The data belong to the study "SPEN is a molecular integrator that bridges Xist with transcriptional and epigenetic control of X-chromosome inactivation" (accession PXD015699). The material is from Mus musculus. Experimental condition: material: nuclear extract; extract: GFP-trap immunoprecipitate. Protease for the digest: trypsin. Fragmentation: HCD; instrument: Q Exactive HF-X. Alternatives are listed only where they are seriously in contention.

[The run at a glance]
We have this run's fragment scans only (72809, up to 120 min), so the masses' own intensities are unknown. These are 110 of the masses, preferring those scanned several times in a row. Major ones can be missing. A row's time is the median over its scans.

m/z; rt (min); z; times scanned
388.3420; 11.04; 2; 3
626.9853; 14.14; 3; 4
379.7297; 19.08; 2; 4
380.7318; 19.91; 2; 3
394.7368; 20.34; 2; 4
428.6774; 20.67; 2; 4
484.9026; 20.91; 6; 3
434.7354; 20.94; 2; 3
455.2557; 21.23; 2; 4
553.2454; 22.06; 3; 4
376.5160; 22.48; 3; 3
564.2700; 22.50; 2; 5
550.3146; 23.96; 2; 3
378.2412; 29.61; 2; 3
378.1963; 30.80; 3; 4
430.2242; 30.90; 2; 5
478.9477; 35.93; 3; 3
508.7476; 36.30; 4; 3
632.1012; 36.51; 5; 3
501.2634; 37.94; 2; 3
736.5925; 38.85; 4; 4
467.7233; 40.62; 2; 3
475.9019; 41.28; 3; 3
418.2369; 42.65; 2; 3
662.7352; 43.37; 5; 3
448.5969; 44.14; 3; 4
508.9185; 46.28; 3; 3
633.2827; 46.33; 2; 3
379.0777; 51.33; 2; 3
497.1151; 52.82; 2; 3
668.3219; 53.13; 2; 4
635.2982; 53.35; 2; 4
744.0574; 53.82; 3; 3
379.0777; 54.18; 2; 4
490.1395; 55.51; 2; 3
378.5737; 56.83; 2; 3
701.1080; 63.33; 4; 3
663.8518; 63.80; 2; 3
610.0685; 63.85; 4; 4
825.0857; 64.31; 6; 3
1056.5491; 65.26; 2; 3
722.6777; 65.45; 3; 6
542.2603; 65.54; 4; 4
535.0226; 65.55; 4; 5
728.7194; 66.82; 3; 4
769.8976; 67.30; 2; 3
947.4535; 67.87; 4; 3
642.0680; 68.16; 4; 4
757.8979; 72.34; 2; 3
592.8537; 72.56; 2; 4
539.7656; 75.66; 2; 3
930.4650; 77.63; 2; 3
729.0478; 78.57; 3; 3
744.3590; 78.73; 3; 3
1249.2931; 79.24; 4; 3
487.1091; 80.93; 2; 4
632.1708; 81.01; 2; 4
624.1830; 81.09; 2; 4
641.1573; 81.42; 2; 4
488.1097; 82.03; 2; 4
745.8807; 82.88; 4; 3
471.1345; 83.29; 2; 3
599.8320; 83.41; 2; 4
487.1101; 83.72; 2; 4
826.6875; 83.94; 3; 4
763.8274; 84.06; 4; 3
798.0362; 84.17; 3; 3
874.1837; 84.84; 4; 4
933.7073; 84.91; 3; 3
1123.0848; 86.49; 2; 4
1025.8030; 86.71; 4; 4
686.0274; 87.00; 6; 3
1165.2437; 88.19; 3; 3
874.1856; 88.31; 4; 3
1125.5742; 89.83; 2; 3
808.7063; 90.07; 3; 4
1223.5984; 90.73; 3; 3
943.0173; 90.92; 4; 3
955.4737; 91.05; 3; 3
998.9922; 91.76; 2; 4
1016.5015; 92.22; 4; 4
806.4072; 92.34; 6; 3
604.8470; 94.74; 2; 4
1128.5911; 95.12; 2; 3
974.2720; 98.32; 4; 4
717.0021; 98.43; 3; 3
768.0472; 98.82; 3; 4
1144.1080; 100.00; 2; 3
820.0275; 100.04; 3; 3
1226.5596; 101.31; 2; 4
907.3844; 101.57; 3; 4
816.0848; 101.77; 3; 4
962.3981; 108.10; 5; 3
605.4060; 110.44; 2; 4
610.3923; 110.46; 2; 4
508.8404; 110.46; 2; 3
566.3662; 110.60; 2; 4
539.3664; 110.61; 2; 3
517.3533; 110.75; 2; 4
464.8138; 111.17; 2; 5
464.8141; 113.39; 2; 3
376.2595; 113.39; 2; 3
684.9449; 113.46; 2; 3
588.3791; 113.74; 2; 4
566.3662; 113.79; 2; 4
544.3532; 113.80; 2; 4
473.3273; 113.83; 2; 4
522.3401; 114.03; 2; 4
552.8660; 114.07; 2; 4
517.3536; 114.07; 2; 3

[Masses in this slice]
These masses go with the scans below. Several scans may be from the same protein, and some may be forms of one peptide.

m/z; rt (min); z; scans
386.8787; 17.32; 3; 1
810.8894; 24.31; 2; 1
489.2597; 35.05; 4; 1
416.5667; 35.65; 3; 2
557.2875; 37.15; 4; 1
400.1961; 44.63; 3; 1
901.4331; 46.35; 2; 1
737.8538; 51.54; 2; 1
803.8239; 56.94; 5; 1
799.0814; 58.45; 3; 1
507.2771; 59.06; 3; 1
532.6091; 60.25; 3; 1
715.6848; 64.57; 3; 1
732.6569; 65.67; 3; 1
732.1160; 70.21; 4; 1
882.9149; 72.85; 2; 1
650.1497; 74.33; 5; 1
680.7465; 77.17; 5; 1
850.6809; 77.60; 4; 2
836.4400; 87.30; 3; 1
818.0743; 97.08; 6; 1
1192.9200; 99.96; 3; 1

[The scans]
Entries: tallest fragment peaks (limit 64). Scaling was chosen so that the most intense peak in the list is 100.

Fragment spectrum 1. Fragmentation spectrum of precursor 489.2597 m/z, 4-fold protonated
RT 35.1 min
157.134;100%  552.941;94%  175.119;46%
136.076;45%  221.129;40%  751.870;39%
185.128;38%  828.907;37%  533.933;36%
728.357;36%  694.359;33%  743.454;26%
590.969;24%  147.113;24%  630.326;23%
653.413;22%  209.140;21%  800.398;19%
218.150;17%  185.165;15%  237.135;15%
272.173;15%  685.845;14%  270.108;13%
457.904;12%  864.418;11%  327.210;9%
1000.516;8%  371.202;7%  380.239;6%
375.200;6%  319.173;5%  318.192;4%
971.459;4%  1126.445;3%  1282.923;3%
Interpretation: ALIGPDQKEYHRELER - 0.90
Protein: Dedicator of cytokinesis protein 6 (Dock6, Q8VDR9)
Fragment matches: y1+ at 175.119, y9++ at 630.326, y10++ at 694.359, y11++ at 751.870, y12++ at 800.398, y12+++ at 533.933, y13++ at 828.907, y13+++ at 552.941, b2+ at 185.128, y10-NH3++ at 685.845, a2+ at 157.134, int(GPD) at 270.108, immonium Y at 136.076

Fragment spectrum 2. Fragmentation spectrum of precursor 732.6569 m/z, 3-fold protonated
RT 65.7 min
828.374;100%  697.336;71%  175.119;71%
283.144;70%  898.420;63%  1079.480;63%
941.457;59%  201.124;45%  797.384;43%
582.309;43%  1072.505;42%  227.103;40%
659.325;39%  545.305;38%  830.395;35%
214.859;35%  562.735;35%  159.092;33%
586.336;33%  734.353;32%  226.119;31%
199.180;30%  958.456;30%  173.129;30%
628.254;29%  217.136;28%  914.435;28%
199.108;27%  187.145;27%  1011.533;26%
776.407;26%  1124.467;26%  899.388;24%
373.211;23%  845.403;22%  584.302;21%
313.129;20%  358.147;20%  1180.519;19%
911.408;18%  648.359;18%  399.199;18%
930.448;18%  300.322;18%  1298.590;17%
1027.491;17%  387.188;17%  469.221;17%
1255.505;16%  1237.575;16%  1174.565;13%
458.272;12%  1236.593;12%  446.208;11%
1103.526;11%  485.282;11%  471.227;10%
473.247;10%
Interpretation: MKEHQEDPEMLMDLMYR - 0.99
Protein: Dedicator of cytokinesis protein 6 (Dock6, Q8VDR9)
Fragment matches: y1+ at 175.119, y3+ at 469.221, y4+ at 582.309, y5+ at 697.336, y6+ at 828.374, y7+ at 941.457, y7++ at 471.227, y8+ at 1072.505, y10+ at 1298.590, b9+ at 1124.467, b9++ at 562.735, b10+ at 1255.505, b10++ at 628.254, y4-NH3++ at 283.144

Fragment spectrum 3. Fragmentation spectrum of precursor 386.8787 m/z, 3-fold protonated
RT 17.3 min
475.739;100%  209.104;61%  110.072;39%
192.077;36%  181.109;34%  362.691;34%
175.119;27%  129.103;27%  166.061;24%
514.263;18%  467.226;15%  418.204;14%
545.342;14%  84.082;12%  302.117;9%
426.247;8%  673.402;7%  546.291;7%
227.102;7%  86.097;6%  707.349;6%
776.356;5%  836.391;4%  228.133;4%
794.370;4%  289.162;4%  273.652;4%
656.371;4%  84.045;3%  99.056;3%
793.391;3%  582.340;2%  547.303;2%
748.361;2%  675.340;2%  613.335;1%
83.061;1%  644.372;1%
Interpretation: IREDVKENR - 0.90
Protein: M-phase phosphoprotein 8 (Mphosph8, Q3TYA6)
Fragment matches: y1+ at 175.119, y2+ at 289.162, y3+ at 418.204, y4+ at 546.291, y4++ at 273.652, b4+ at 514.263, b5+ at 613.335, immonium E-H2O at 84.045, immonium K-NH3 at 84.082, immonium L/I at 86.097

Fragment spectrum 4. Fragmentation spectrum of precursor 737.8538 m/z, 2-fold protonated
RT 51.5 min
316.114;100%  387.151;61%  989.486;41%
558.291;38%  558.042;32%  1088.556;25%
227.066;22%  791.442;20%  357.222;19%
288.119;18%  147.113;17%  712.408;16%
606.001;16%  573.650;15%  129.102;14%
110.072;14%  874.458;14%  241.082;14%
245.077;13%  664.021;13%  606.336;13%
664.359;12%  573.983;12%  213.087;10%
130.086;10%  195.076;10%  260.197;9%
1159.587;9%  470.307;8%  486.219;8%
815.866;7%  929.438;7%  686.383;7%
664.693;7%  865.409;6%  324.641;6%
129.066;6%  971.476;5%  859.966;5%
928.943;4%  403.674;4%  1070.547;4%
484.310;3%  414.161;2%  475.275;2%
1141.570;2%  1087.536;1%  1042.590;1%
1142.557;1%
Interpretation: not identified

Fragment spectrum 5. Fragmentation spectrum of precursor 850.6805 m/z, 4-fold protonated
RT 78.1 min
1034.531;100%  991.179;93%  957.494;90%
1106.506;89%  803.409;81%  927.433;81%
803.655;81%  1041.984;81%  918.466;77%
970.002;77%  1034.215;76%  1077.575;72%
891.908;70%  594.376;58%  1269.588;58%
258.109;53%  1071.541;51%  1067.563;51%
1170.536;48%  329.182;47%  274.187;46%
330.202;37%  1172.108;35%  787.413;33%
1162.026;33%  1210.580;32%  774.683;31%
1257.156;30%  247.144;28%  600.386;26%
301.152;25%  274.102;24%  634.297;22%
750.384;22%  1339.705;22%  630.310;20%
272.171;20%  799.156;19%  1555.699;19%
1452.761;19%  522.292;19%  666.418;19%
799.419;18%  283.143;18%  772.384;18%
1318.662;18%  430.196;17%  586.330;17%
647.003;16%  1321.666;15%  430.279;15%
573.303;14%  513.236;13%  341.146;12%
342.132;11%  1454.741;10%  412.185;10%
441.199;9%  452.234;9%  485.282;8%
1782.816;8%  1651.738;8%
Interpretation: TAQETVQEGIFEKHLDDLISIEEDAGTRVR - 0.90
Protein: M-phase phosphoprotein 8 (Mphosph8, Q3TYA6)
Fragment matches: y2+ at 274.187, y6++ at 330.202, y8++ at 452.234, y10++ at 573.303, y14++ at 787.413, y17++ at 970.002, y17+++ at 647.003, y20++ at 1172.108, y22++ at 1257.156, y23++ at 1321.666, b3+ at 301.152, b4+ at 430.196, b6+ at 630.310, b3-H2O+ at 283.143, b4-H2O+ at 412.185, b5-H2O+ at 513.236

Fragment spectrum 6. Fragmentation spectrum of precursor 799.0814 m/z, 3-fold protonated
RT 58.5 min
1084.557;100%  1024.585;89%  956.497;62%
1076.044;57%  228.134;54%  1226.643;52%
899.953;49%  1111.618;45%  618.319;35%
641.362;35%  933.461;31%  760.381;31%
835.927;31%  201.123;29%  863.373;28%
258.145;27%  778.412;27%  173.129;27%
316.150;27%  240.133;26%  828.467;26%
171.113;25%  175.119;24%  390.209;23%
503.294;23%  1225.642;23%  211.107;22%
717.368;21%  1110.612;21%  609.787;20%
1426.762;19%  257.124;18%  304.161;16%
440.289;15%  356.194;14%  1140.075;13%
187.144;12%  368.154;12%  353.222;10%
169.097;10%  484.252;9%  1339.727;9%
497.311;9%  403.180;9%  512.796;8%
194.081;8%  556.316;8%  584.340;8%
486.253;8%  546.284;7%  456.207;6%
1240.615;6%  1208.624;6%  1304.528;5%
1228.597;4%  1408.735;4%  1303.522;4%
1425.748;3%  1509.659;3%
Interpretation: VQQQLQDEVRQANAQLLEER - 0.99
Protein: Mitotic spindle assembly checkpoint protein MAD1 (Mad1l1, Q9WTX8)
Fragment matches: y1+ at 175.119, y2+ at 304.161, y4+ at 546.284, y13++ at 778.412, y14++ at 835.927, y15++ at 899.953, y16++ at 956.497, y18++ at 1084.557, b2+ at 228.134, b3+ at 356.194, b4+ at 484.252, y5-H2O+ at 641.362, y18-NH3++ at 1076.044, y19-NH3++ at 1140.075, b2-NH3+ at 211.107, b13-H2O++ at 760.381, int(QQ) at 257.124
Apparently also in the isolation window: AVSLDSPVSVGSGPPVK/2 at m/z 798.44, with b2+ at 171.113, b3+ at 258.145, y4+ at 440.289, b5+ at 486.253, y5+ at 497.311, y6+ at 584.340, y12+ at 1110.612, y13+ at 1225.642, y15+ at 1425.748

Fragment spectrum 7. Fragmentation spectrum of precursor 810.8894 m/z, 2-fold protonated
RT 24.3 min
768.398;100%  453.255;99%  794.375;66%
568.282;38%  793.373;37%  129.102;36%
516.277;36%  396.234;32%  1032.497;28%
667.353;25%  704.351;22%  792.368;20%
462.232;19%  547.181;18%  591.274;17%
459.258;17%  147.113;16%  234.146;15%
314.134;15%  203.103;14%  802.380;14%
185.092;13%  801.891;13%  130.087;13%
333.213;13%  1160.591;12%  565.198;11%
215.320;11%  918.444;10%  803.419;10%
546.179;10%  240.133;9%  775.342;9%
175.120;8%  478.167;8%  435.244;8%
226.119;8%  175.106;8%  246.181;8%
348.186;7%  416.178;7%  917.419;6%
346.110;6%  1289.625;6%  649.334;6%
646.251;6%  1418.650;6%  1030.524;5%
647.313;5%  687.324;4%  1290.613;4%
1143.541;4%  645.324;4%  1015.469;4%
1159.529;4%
Interpretation: TTEEKNDVLENNSK - 0.99
Protein: M-phase phosphoprotein 8 (Mphosph8, Q3TYA6)
Fragment matches: y1+ at 147.113, y2+ at 234.146, y3+ at 348.186, y4+ at 462.232, y5+ at 591.274, y6+ at 704.351, y7+ at 803.419, y8+ at 918.444, y9+ at 1032.497, y10+ at 1160.591, y11+ at 1289.625, y11++ at 645.324, y12+ at 1418.650, b2+ at 203.103, b8+ at 917.419, b9+ at 1030.524, b10+ at 1159.529, y1-H2O+ at 129.102, y1-NH3+ at 130.087, y6-NH3+ at 687.324, y9-NH3+ at 1015.469, y10-NH3+ at 1143.541, b2-H2O+ at 185.092, b3-H2O+ at 314.134, a2+ at 175.106, prec-H2O++ at 801.891, prec-NH3++ at 802.380

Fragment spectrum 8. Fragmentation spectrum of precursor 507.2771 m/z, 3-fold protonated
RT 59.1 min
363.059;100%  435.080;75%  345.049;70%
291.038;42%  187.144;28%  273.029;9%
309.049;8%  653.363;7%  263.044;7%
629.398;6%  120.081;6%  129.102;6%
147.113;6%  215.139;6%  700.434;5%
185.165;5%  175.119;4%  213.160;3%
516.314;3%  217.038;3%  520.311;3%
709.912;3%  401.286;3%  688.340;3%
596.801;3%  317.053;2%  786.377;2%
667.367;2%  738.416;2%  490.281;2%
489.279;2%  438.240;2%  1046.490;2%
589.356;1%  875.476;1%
Interpretation: TLLSTEHAFPYIK - 0.90
Protein: Dedicator of cytokinesis protein 6 (Dock6, Q8VDR9)
Fragment matches: y1+ at 147.113, y4+ at 520.311, y6+ at 738.416, y7+ at 875.476, y7++ at 438.240, y10++ at 596.801, b2+ at 215.139, y1-H2O+ at 129.102, a2+ at 187.144, immonium F at 120.081

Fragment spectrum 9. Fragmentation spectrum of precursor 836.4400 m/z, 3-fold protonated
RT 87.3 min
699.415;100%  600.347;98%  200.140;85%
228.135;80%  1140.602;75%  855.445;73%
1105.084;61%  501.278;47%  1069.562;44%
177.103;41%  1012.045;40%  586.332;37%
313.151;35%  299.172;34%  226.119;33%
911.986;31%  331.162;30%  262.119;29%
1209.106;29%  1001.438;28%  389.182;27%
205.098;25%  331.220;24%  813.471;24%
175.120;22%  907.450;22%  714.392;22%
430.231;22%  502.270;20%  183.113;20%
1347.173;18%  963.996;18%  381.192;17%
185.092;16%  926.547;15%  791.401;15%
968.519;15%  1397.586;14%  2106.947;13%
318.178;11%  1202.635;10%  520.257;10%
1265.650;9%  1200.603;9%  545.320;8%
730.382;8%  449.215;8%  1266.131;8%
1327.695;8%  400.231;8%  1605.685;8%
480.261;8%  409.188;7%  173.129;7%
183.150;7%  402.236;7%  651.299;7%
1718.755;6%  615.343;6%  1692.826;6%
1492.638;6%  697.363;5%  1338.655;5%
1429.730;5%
Interpretation: NLAADSLLPTLLEQAAPEDVDRR - 0.90
Protein: Dedicator of cytokinesis protein 6 (Dock6, Q8VDR9)
Fragment matches: y1+ at 175.120, y2+ at 331.220, y4+ at 545.320, y15++ at 855.445, y16++ at 911.986, y17++ at 968.519, y18++ at 1012.045, y19++ at 1069.562, y20++ at 1105.084, y21++ at 1140.602, b2+ at 228.135, b3+ at 299.172, a2+ at 200.140

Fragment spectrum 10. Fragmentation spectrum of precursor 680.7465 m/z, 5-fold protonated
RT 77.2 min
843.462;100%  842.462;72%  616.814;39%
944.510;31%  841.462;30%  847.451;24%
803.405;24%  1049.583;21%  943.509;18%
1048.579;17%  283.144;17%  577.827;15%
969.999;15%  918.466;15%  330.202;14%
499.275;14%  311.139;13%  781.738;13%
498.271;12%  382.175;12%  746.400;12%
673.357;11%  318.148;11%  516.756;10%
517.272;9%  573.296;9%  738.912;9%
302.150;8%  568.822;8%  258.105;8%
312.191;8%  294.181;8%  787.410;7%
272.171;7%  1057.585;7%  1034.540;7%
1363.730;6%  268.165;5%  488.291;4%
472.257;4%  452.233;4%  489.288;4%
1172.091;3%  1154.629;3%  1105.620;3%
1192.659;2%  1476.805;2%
The same neutral mass as scan 5, in a different charge state. Shared peaks include that scan's y6++, y8++, y10++, y14++, y17++ and y20++.
Interpretation: TAQETVQEGIFEKHLDDLISIEEDAGTRVR - 0.90
Protein: M-phase phosphoprotein 8 (Mphosph8, Q3TYA6)
Fragment matches: y6++ at 330.202, y8++ at 452.233, y9++ at 516.756, y10++ at 573.296, y11++ at 616.814, y12++ at 673.357, y14++ at 787.410, y17++ at 969.999, y20++ at 1172.091, y20+++ at 781.738, b3-H2O+ at 283.144
Apparently also in the isolation window: M[Oxidation]AVTFIGNSTAIQELFKR/3 at m/z 681.36, with b3+ at 318.148, y10+ at 1192.659, y12+ at 1363.730, y13+ at 1476.805

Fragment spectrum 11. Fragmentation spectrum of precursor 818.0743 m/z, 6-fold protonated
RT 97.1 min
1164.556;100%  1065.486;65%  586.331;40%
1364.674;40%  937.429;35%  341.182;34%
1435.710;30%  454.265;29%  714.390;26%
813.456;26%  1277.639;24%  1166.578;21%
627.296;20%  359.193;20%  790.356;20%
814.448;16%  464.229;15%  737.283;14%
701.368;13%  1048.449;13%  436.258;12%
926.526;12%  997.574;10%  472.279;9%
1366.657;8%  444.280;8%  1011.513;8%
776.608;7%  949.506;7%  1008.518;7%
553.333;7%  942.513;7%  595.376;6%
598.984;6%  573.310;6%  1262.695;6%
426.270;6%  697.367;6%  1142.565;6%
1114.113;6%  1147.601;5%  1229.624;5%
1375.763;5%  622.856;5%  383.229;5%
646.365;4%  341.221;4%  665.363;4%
Interpretation: none found

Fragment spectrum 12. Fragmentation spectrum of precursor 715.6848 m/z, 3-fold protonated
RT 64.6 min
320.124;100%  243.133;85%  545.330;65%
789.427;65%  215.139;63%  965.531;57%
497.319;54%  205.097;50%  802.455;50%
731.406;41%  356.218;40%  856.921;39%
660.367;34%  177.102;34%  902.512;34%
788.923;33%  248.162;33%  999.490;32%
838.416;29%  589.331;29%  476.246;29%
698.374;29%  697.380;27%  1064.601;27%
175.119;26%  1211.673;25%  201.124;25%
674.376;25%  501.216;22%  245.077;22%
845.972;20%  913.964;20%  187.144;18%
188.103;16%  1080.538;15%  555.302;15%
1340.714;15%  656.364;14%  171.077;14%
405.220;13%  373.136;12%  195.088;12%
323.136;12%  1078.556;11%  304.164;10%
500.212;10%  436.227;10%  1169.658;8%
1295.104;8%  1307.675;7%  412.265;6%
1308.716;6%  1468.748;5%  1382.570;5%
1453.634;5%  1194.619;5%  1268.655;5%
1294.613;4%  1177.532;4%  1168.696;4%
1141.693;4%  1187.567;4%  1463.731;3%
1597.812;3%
Interpretation: FGDLDEQEFVYKEPSITK - 0.99
Protein: Dedicator of cytokinesis protein 6 (Dock6, Q8VDR9)
Fragment matches: y2+ at 248.162, y5+ at 545.330, y6+ at 674.376, y8+ at 965.531, y9+ at 1064.601, y10+ at 1211.673, y11+ at 1340.714, y13+ at 1597.812, y14++ at 856.921, y17++ at 999.490, b2+ at 205.097, b3+ at 320.124, y6-H2O+ at 656.364, a2+ at 177.102, int(DEQ) at 373.136

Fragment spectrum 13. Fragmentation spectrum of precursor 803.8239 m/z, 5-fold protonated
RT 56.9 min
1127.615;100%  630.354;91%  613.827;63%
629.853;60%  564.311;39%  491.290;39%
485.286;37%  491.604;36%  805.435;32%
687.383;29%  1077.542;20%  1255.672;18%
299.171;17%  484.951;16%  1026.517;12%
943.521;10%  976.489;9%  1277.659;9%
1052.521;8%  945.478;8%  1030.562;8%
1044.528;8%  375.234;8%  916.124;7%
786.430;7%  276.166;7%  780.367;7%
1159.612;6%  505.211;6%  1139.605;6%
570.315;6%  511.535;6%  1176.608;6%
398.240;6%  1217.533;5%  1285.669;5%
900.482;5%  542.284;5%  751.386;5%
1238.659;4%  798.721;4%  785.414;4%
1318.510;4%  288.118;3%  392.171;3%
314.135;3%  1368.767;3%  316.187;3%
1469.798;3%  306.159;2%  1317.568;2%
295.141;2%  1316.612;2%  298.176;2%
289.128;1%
Interpretation: unassigned
Some peaks fit a peptide that may have been co-isolated: GLQVGQTSTATIQPSQQAQIVTR/3 at m/z 804.77, with y2+ at 276.166, b3+ at 299.171, y3+ at 375.234, b4+ at 398.240, y9+ at 1030.562, b11+ at 1044.528, y10+ at 1127.615, y11+ at 1255.672, b13+ at 1285.669, y12+ at 1368.767, y13+ at 1469.798

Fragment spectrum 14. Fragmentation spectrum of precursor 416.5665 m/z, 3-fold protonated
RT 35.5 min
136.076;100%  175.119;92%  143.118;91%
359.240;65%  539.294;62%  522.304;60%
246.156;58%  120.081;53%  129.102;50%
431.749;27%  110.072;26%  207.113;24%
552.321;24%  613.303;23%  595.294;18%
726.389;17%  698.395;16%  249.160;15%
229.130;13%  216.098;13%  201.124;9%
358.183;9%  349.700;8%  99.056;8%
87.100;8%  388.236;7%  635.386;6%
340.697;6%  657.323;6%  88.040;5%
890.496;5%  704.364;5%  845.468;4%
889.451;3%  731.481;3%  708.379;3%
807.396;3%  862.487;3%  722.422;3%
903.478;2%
Interpretation: GSGRPASLYLAR - 0.99
Protein: Dedicator of cytokinesis protein 6 (Dock6, Q8VDR9)
Fragment matches: y1+ at 175.119, y2+ at 246.156, y3+ at 359.240, y4+ at 522.304, y5+ at 635.386, y6+ at 722.422, y10++ at 552.321, b4+ at 358.183, b7+ at 613.303, b8+ at 726.389, b9+ at 889.451, y2-NH3+ at 229.130, b7-H2O+ at 595.294, b8-H2O+ at 708.379, a8+ at 698.395, int(SL) at 201.124, immonium Y at 136.076

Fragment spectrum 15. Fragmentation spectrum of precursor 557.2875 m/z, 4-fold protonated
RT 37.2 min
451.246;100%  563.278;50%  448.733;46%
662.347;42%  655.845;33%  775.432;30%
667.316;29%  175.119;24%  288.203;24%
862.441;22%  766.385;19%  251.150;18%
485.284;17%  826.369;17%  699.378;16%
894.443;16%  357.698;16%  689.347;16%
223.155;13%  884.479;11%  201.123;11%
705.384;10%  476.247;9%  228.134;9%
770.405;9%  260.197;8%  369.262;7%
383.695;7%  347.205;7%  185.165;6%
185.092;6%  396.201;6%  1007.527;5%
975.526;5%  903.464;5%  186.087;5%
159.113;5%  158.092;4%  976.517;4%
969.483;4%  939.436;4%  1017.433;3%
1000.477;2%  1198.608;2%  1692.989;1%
Interpretation: unidentified

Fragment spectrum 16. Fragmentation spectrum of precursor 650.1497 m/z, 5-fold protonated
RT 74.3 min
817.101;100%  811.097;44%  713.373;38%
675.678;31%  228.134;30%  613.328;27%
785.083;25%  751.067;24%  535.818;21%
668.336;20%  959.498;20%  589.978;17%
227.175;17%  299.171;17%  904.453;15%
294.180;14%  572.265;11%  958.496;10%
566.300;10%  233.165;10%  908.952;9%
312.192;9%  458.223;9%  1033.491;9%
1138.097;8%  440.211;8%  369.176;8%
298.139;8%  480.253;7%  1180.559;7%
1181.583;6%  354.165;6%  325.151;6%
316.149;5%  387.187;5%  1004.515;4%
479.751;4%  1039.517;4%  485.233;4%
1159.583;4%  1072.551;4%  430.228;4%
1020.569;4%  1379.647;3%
Interpretation: NLAADSLLPTLLEQAAPEDVDRRNEALRR - 0.90
Protein: Dedicator of cytokinesis protein 6 (Dock6, Q8VDR9)
Fragment matches: y8++ at 535.818, y14+++ at 566.300, y15+++ at 589.978, y17+++ at 675.678, y18+++ at 713.373, y19+++ at 751.067, y21+++ at 817.101, b2+ at 228.134, b3+ at 299.171, b5+ at 485.233, b6+ at 572.265, int(LL) at 227.175, int(LPT-H2O) at 294.180, int(APE) at 298.139, int(LPT) at 312.192, int(DSL) at 316.149, int(AAPE) at 369.176, int(ADSL) at 387.187

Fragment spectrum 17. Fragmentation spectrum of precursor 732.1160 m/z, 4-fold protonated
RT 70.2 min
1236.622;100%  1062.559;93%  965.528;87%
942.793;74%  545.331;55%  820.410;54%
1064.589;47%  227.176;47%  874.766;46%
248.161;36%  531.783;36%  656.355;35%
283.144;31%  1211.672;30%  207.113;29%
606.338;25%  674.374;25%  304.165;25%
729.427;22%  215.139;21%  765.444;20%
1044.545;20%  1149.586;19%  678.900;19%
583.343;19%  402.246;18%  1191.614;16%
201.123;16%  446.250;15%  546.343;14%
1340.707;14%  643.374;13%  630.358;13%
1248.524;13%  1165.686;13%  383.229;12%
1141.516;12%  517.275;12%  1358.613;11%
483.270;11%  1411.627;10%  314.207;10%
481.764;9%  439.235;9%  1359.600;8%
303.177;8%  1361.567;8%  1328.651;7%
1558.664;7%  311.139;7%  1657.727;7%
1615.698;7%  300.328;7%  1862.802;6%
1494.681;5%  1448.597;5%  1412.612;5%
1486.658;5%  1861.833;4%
Relative to scan 12, the neutral mass is about 780.40 Da heavier. Recurring here: that scan's y2+, y5+, y6+, y8+, y9+, y10+ and y11+.
Interpretation: VGFYGTRFGDLDEQEFVYKEPSITK - 0.90
Protein: Dedicator of cytokinesis protein 6 (Dock6, Q8VDR9)
Fragment matches: y2+ at 248.161, y5+ at 545.331, y6+ at 674.374, y8+ at 965.528, y8++ at 483.270, y9+ at 1064.589, y10+ at 1211.672, y10++ at 606.338, y11+ at 1340.707, y21+++ at 820.410, y22+++ at 874.766, y24+++ at 942.793, b3+ at 304.165, b16+ at 1861.833, y6-H2O+ at 656.355, int(SI) at 201.123, int(IT) at 215.139, int(FY-CO) at 283.144, int(FY) at 311.139

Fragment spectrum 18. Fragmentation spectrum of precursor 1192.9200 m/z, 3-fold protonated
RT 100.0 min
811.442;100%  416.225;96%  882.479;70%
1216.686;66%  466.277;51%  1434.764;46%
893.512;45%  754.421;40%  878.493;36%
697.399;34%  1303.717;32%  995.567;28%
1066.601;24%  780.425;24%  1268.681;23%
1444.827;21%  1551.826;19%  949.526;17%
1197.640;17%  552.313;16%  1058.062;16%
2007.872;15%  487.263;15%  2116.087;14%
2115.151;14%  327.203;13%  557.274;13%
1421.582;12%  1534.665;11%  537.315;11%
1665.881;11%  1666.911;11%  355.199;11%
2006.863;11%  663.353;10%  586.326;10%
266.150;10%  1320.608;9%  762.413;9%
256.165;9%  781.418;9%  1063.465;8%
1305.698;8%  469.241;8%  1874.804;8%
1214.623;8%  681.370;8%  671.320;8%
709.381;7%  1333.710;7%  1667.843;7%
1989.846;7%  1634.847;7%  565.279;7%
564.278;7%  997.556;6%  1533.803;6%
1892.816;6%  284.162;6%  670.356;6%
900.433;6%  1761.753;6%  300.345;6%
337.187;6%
Interpretation: LASM[Oxidation]LDSDTEGEGDIGSTINPSVAMAIAGGPLAPGSR as its M+3 isotope - 0.80; else LASMLDSDTEGEGDIGSTINP[Oxidation]SVAMAIAGGPLAPGSR as its M+3 isotope - 0.10
Protein: Dedicator of cytokinesis protein 6 (Dock6, Q8VDR9)
Fragment matches (top candidate): y4+ at 416.225, y5+ at 487.263, y7+ at 697.399, y8+ at 754.421, y9+ at 811.442, y10+ at 882.479, y11+ at 995.567, y12+ at 1066.601, y13+ at 1197.640, y14+ at 1268.681, y17+ at 1551.826, y18+ at 1665.881, b4-CH4SO+ at 355.199, int(AIA) at 256.165, int(PSV-H2O) at 266.150, int(PSV) at 284.162, int(PSVAMA) at 557.274

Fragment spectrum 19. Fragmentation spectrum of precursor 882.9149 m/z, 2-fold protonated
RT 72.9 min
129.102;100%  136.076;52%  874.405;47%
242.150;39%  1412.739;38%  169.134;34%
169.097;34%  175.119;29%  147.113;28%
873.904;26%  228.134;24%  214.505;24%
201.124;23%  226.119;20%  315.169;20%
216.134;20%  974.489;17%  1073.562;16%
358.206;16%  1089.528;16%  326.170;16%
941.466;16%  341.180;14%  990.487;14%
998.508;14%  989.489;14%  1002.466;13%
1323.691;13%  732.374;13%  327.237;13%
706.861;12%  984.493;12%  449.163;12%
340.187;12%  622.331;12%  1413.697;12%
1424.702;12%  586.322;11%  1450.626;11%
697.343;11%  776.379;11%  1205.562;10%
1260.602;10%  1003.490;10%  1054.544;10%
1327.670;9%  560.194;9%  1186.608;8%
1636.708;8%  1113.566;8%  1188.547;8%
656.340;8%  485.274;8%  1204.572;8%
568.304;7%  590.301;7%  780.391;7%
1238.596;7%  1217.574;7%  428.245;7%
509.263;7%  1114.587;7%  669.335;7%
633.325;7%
Interpretation: not identified

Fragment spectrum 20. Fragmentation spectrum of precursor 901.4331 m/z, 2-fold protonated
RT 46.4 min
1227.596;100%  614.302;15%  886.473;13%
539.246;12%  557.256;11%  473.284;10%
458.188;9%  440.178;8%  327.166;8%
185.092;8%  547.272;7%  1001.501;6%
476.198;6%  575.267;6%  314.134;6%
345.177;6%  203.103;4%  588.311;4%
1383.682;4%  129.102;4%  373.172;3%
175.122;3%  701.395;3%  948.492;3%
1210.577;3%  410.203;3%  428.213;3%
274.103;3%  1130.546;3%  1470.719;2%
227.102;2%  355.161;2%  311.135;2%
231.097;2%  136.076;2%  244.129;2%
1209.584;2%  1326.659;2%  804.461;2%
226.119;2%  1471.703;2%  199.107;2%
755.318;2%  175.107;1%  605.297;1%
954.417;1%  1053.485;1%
Interpretation: TTESGVPEDGQLDAQVR - 0.99
Protein: Dedicator of cytokinesis protein 6 (Dock6, Q8VDR9)
Fragment matches: y1+ at 175.122, y4+ at 473.284, y5+ at 588.311, y6+ at 701.395, y8+ at 886.473, y9+ at 1001.501, y10+ at 1130.546, y11+ at 1227.596, y11++ at 614.302, y12+ at 1326.659, y13+ at 1383.682, y14+ at 1470.719, b2+ at 203.103, b5+ at 476.198, b6+ at 575.267, y11-H2O+ at 1209.584, y11-NH3+ at 1210.577, y11-H2O++ at 605.297, b2-H2O+ at 185.092, b3-H2O+ at 314.134, b5-H2O+ at 458.188, b6-H2O+ at 557.256, a2+ at 175.107, a6+ at 547.272, int(PE-CO) at 199.107, int(SGV-H2O) at 226.119, int(PE) at 227.102, int(TE) at 231.097, int(SGV) at 244.129, int(ESG) at 274.103, int(ESGV) at 373.172, int(QLDA) at 428.213

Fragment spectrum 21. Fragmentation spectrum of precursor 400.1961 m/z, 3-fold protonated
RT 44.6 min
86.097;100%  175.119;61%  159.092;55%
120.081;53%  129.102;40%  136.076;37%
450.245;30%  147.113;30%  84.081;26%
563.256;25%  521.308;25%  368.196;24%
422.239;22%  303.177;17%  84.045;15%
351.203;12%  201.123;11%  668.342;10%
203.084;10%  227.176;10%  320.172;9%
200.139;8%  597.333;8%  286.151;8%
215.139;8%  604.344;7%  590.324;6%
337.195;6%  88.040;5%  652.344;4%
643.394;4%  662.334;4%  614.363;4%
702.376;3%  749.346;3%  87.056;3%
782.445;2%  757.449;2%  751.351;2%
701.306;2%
Interpretation: RYQDWFQR - 0.99
Protein: Integrator complex subunit 3 (Ints3, Q7TPD0)
Fragment matches: y1+ at 175.119, y2+ at 303.177, y3+ at 450.245, y5+ at 751.351, b2+ at 320.172, b4+ at 563.256, y2-NH3+ at 286.151, immonium Q-NH3 at 84.045, immonium D at 88.040, immonium F at 120.081, immonium Y at 136.076, immonium W at 159.092

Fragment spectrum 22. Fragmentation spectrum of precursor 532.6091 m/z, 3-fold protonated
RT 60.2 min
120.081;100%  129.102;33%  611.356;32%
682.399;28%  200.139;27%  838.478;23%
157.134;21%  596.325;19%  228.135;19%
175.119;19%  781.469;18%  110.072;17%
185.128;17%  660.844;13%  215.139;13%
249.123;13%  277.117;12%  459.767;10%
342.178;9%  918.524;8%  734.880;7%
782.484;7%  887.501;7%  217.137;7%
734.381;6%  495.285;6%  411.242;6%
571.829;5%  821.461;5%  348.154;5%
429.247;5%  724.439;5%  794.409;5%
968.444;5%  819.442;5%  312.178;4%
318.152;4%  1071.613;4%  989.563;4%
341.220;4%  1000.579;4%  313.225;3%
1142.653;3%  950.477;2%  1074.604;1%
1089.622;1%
Interpretation: GAFEAMAHVASLVHR - 0.99
Protein: Dedicator of cytokinesis protein 6 (Dock6, Q8VDR9)
Fragment matches: y1+ at 175.119, y2+ at 312.178, y3+ at 411.242, y5+ at 611.356, y6+ at 682.399, y7+ at 781.469, y8+ at 918.524, y8++ at 459.767, y9+ at 989.563, y9++ at 495.285, y11++ at 596.325, y12++ at 660.844, y13++ at 734.381, int(FE-CO) at 249.123, int(FE) at 277.117, int(AFE) at 348.154, immonium H at 110.072, immonium F at 120.081, y13++ 13C at 734.880

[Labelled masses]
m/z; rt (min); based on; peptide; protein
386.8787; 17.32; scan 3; IREDVKENR; Mphosph8
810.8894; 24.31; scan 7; TTEEKNDVLENNSK; Mphosph8
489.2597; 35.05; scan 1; ALIGPDQKEYHRELER; Dock6
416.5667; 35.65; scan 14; GSGRPASLYLAR; Dock6
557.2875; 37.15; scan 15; unlabelled; -
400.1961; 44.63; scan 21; RYQDWFQR; Ints3
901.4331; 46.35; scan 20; TTESGVPEDGQLDAQVR; Dock6
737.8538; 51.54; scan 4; unlabelled; -
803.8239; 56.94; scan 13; unlabelled; -
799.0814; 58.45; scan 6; VQQQLQDEVRQANAQLLEER; Mad1l1
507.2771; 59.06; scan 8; TLLSTEHAFPYIK; Dock6
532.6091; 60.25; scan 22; GAFEAMAHVASLVHR; Dock6
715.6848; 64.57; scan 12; FGDLDEQEFVYKEPSITK; Dock6
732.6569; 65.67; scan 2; MKEHQEDPEMLMDLMYR; Dock6
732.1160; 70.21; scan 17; VGFYGTRFGDLDEQEFVYKEPSITK; Dock6
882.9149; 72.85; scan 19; unlabelled; -
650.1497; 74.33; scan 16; NLAADSLLPTLLEQAAPEDVDRRNEALRR; Dock6
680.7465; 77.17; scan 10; TAQETVQEGIFEKHLDDLISIEEDAGTRVR; Mphosph8
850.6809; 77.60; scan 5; TAQETVQEGIFEKHLDDLISIEEDAGTRVR; Mphosph8
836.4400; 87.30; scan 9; NLAADSLLPTLLEQAAPEDVDRR; Dock6
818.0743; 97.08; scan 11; unlabelled; -
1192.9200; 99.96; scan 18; LASM[Oxidation]LDSDTEGEGDIGSTINPSVAMAIAGGPLAPGSR as its M+3 isotope (site uncertain); Dock6

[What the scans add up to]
- Scans 1, 2, 8, 9, 12, 14, 16, 17, 18, 20 and 22: 11 peptides of Dedicator of cytokinesis protein 6 (Dock6, Q8VDR9). These scans cover residues 94-110, 196-224, 801-815, 864-875, 1225-1261, 1601-1617, 1787-1811, 1907-1919 and 2023-2038 of its 2080 residues.
- Scans 3, 5, 7 and 10: 3 peptides of M-phase phosphoprotein 8 (Mphosph8, Q3TYA6). These scans cover residues 243-251, 299-328 and 453-466 of its 858 residues.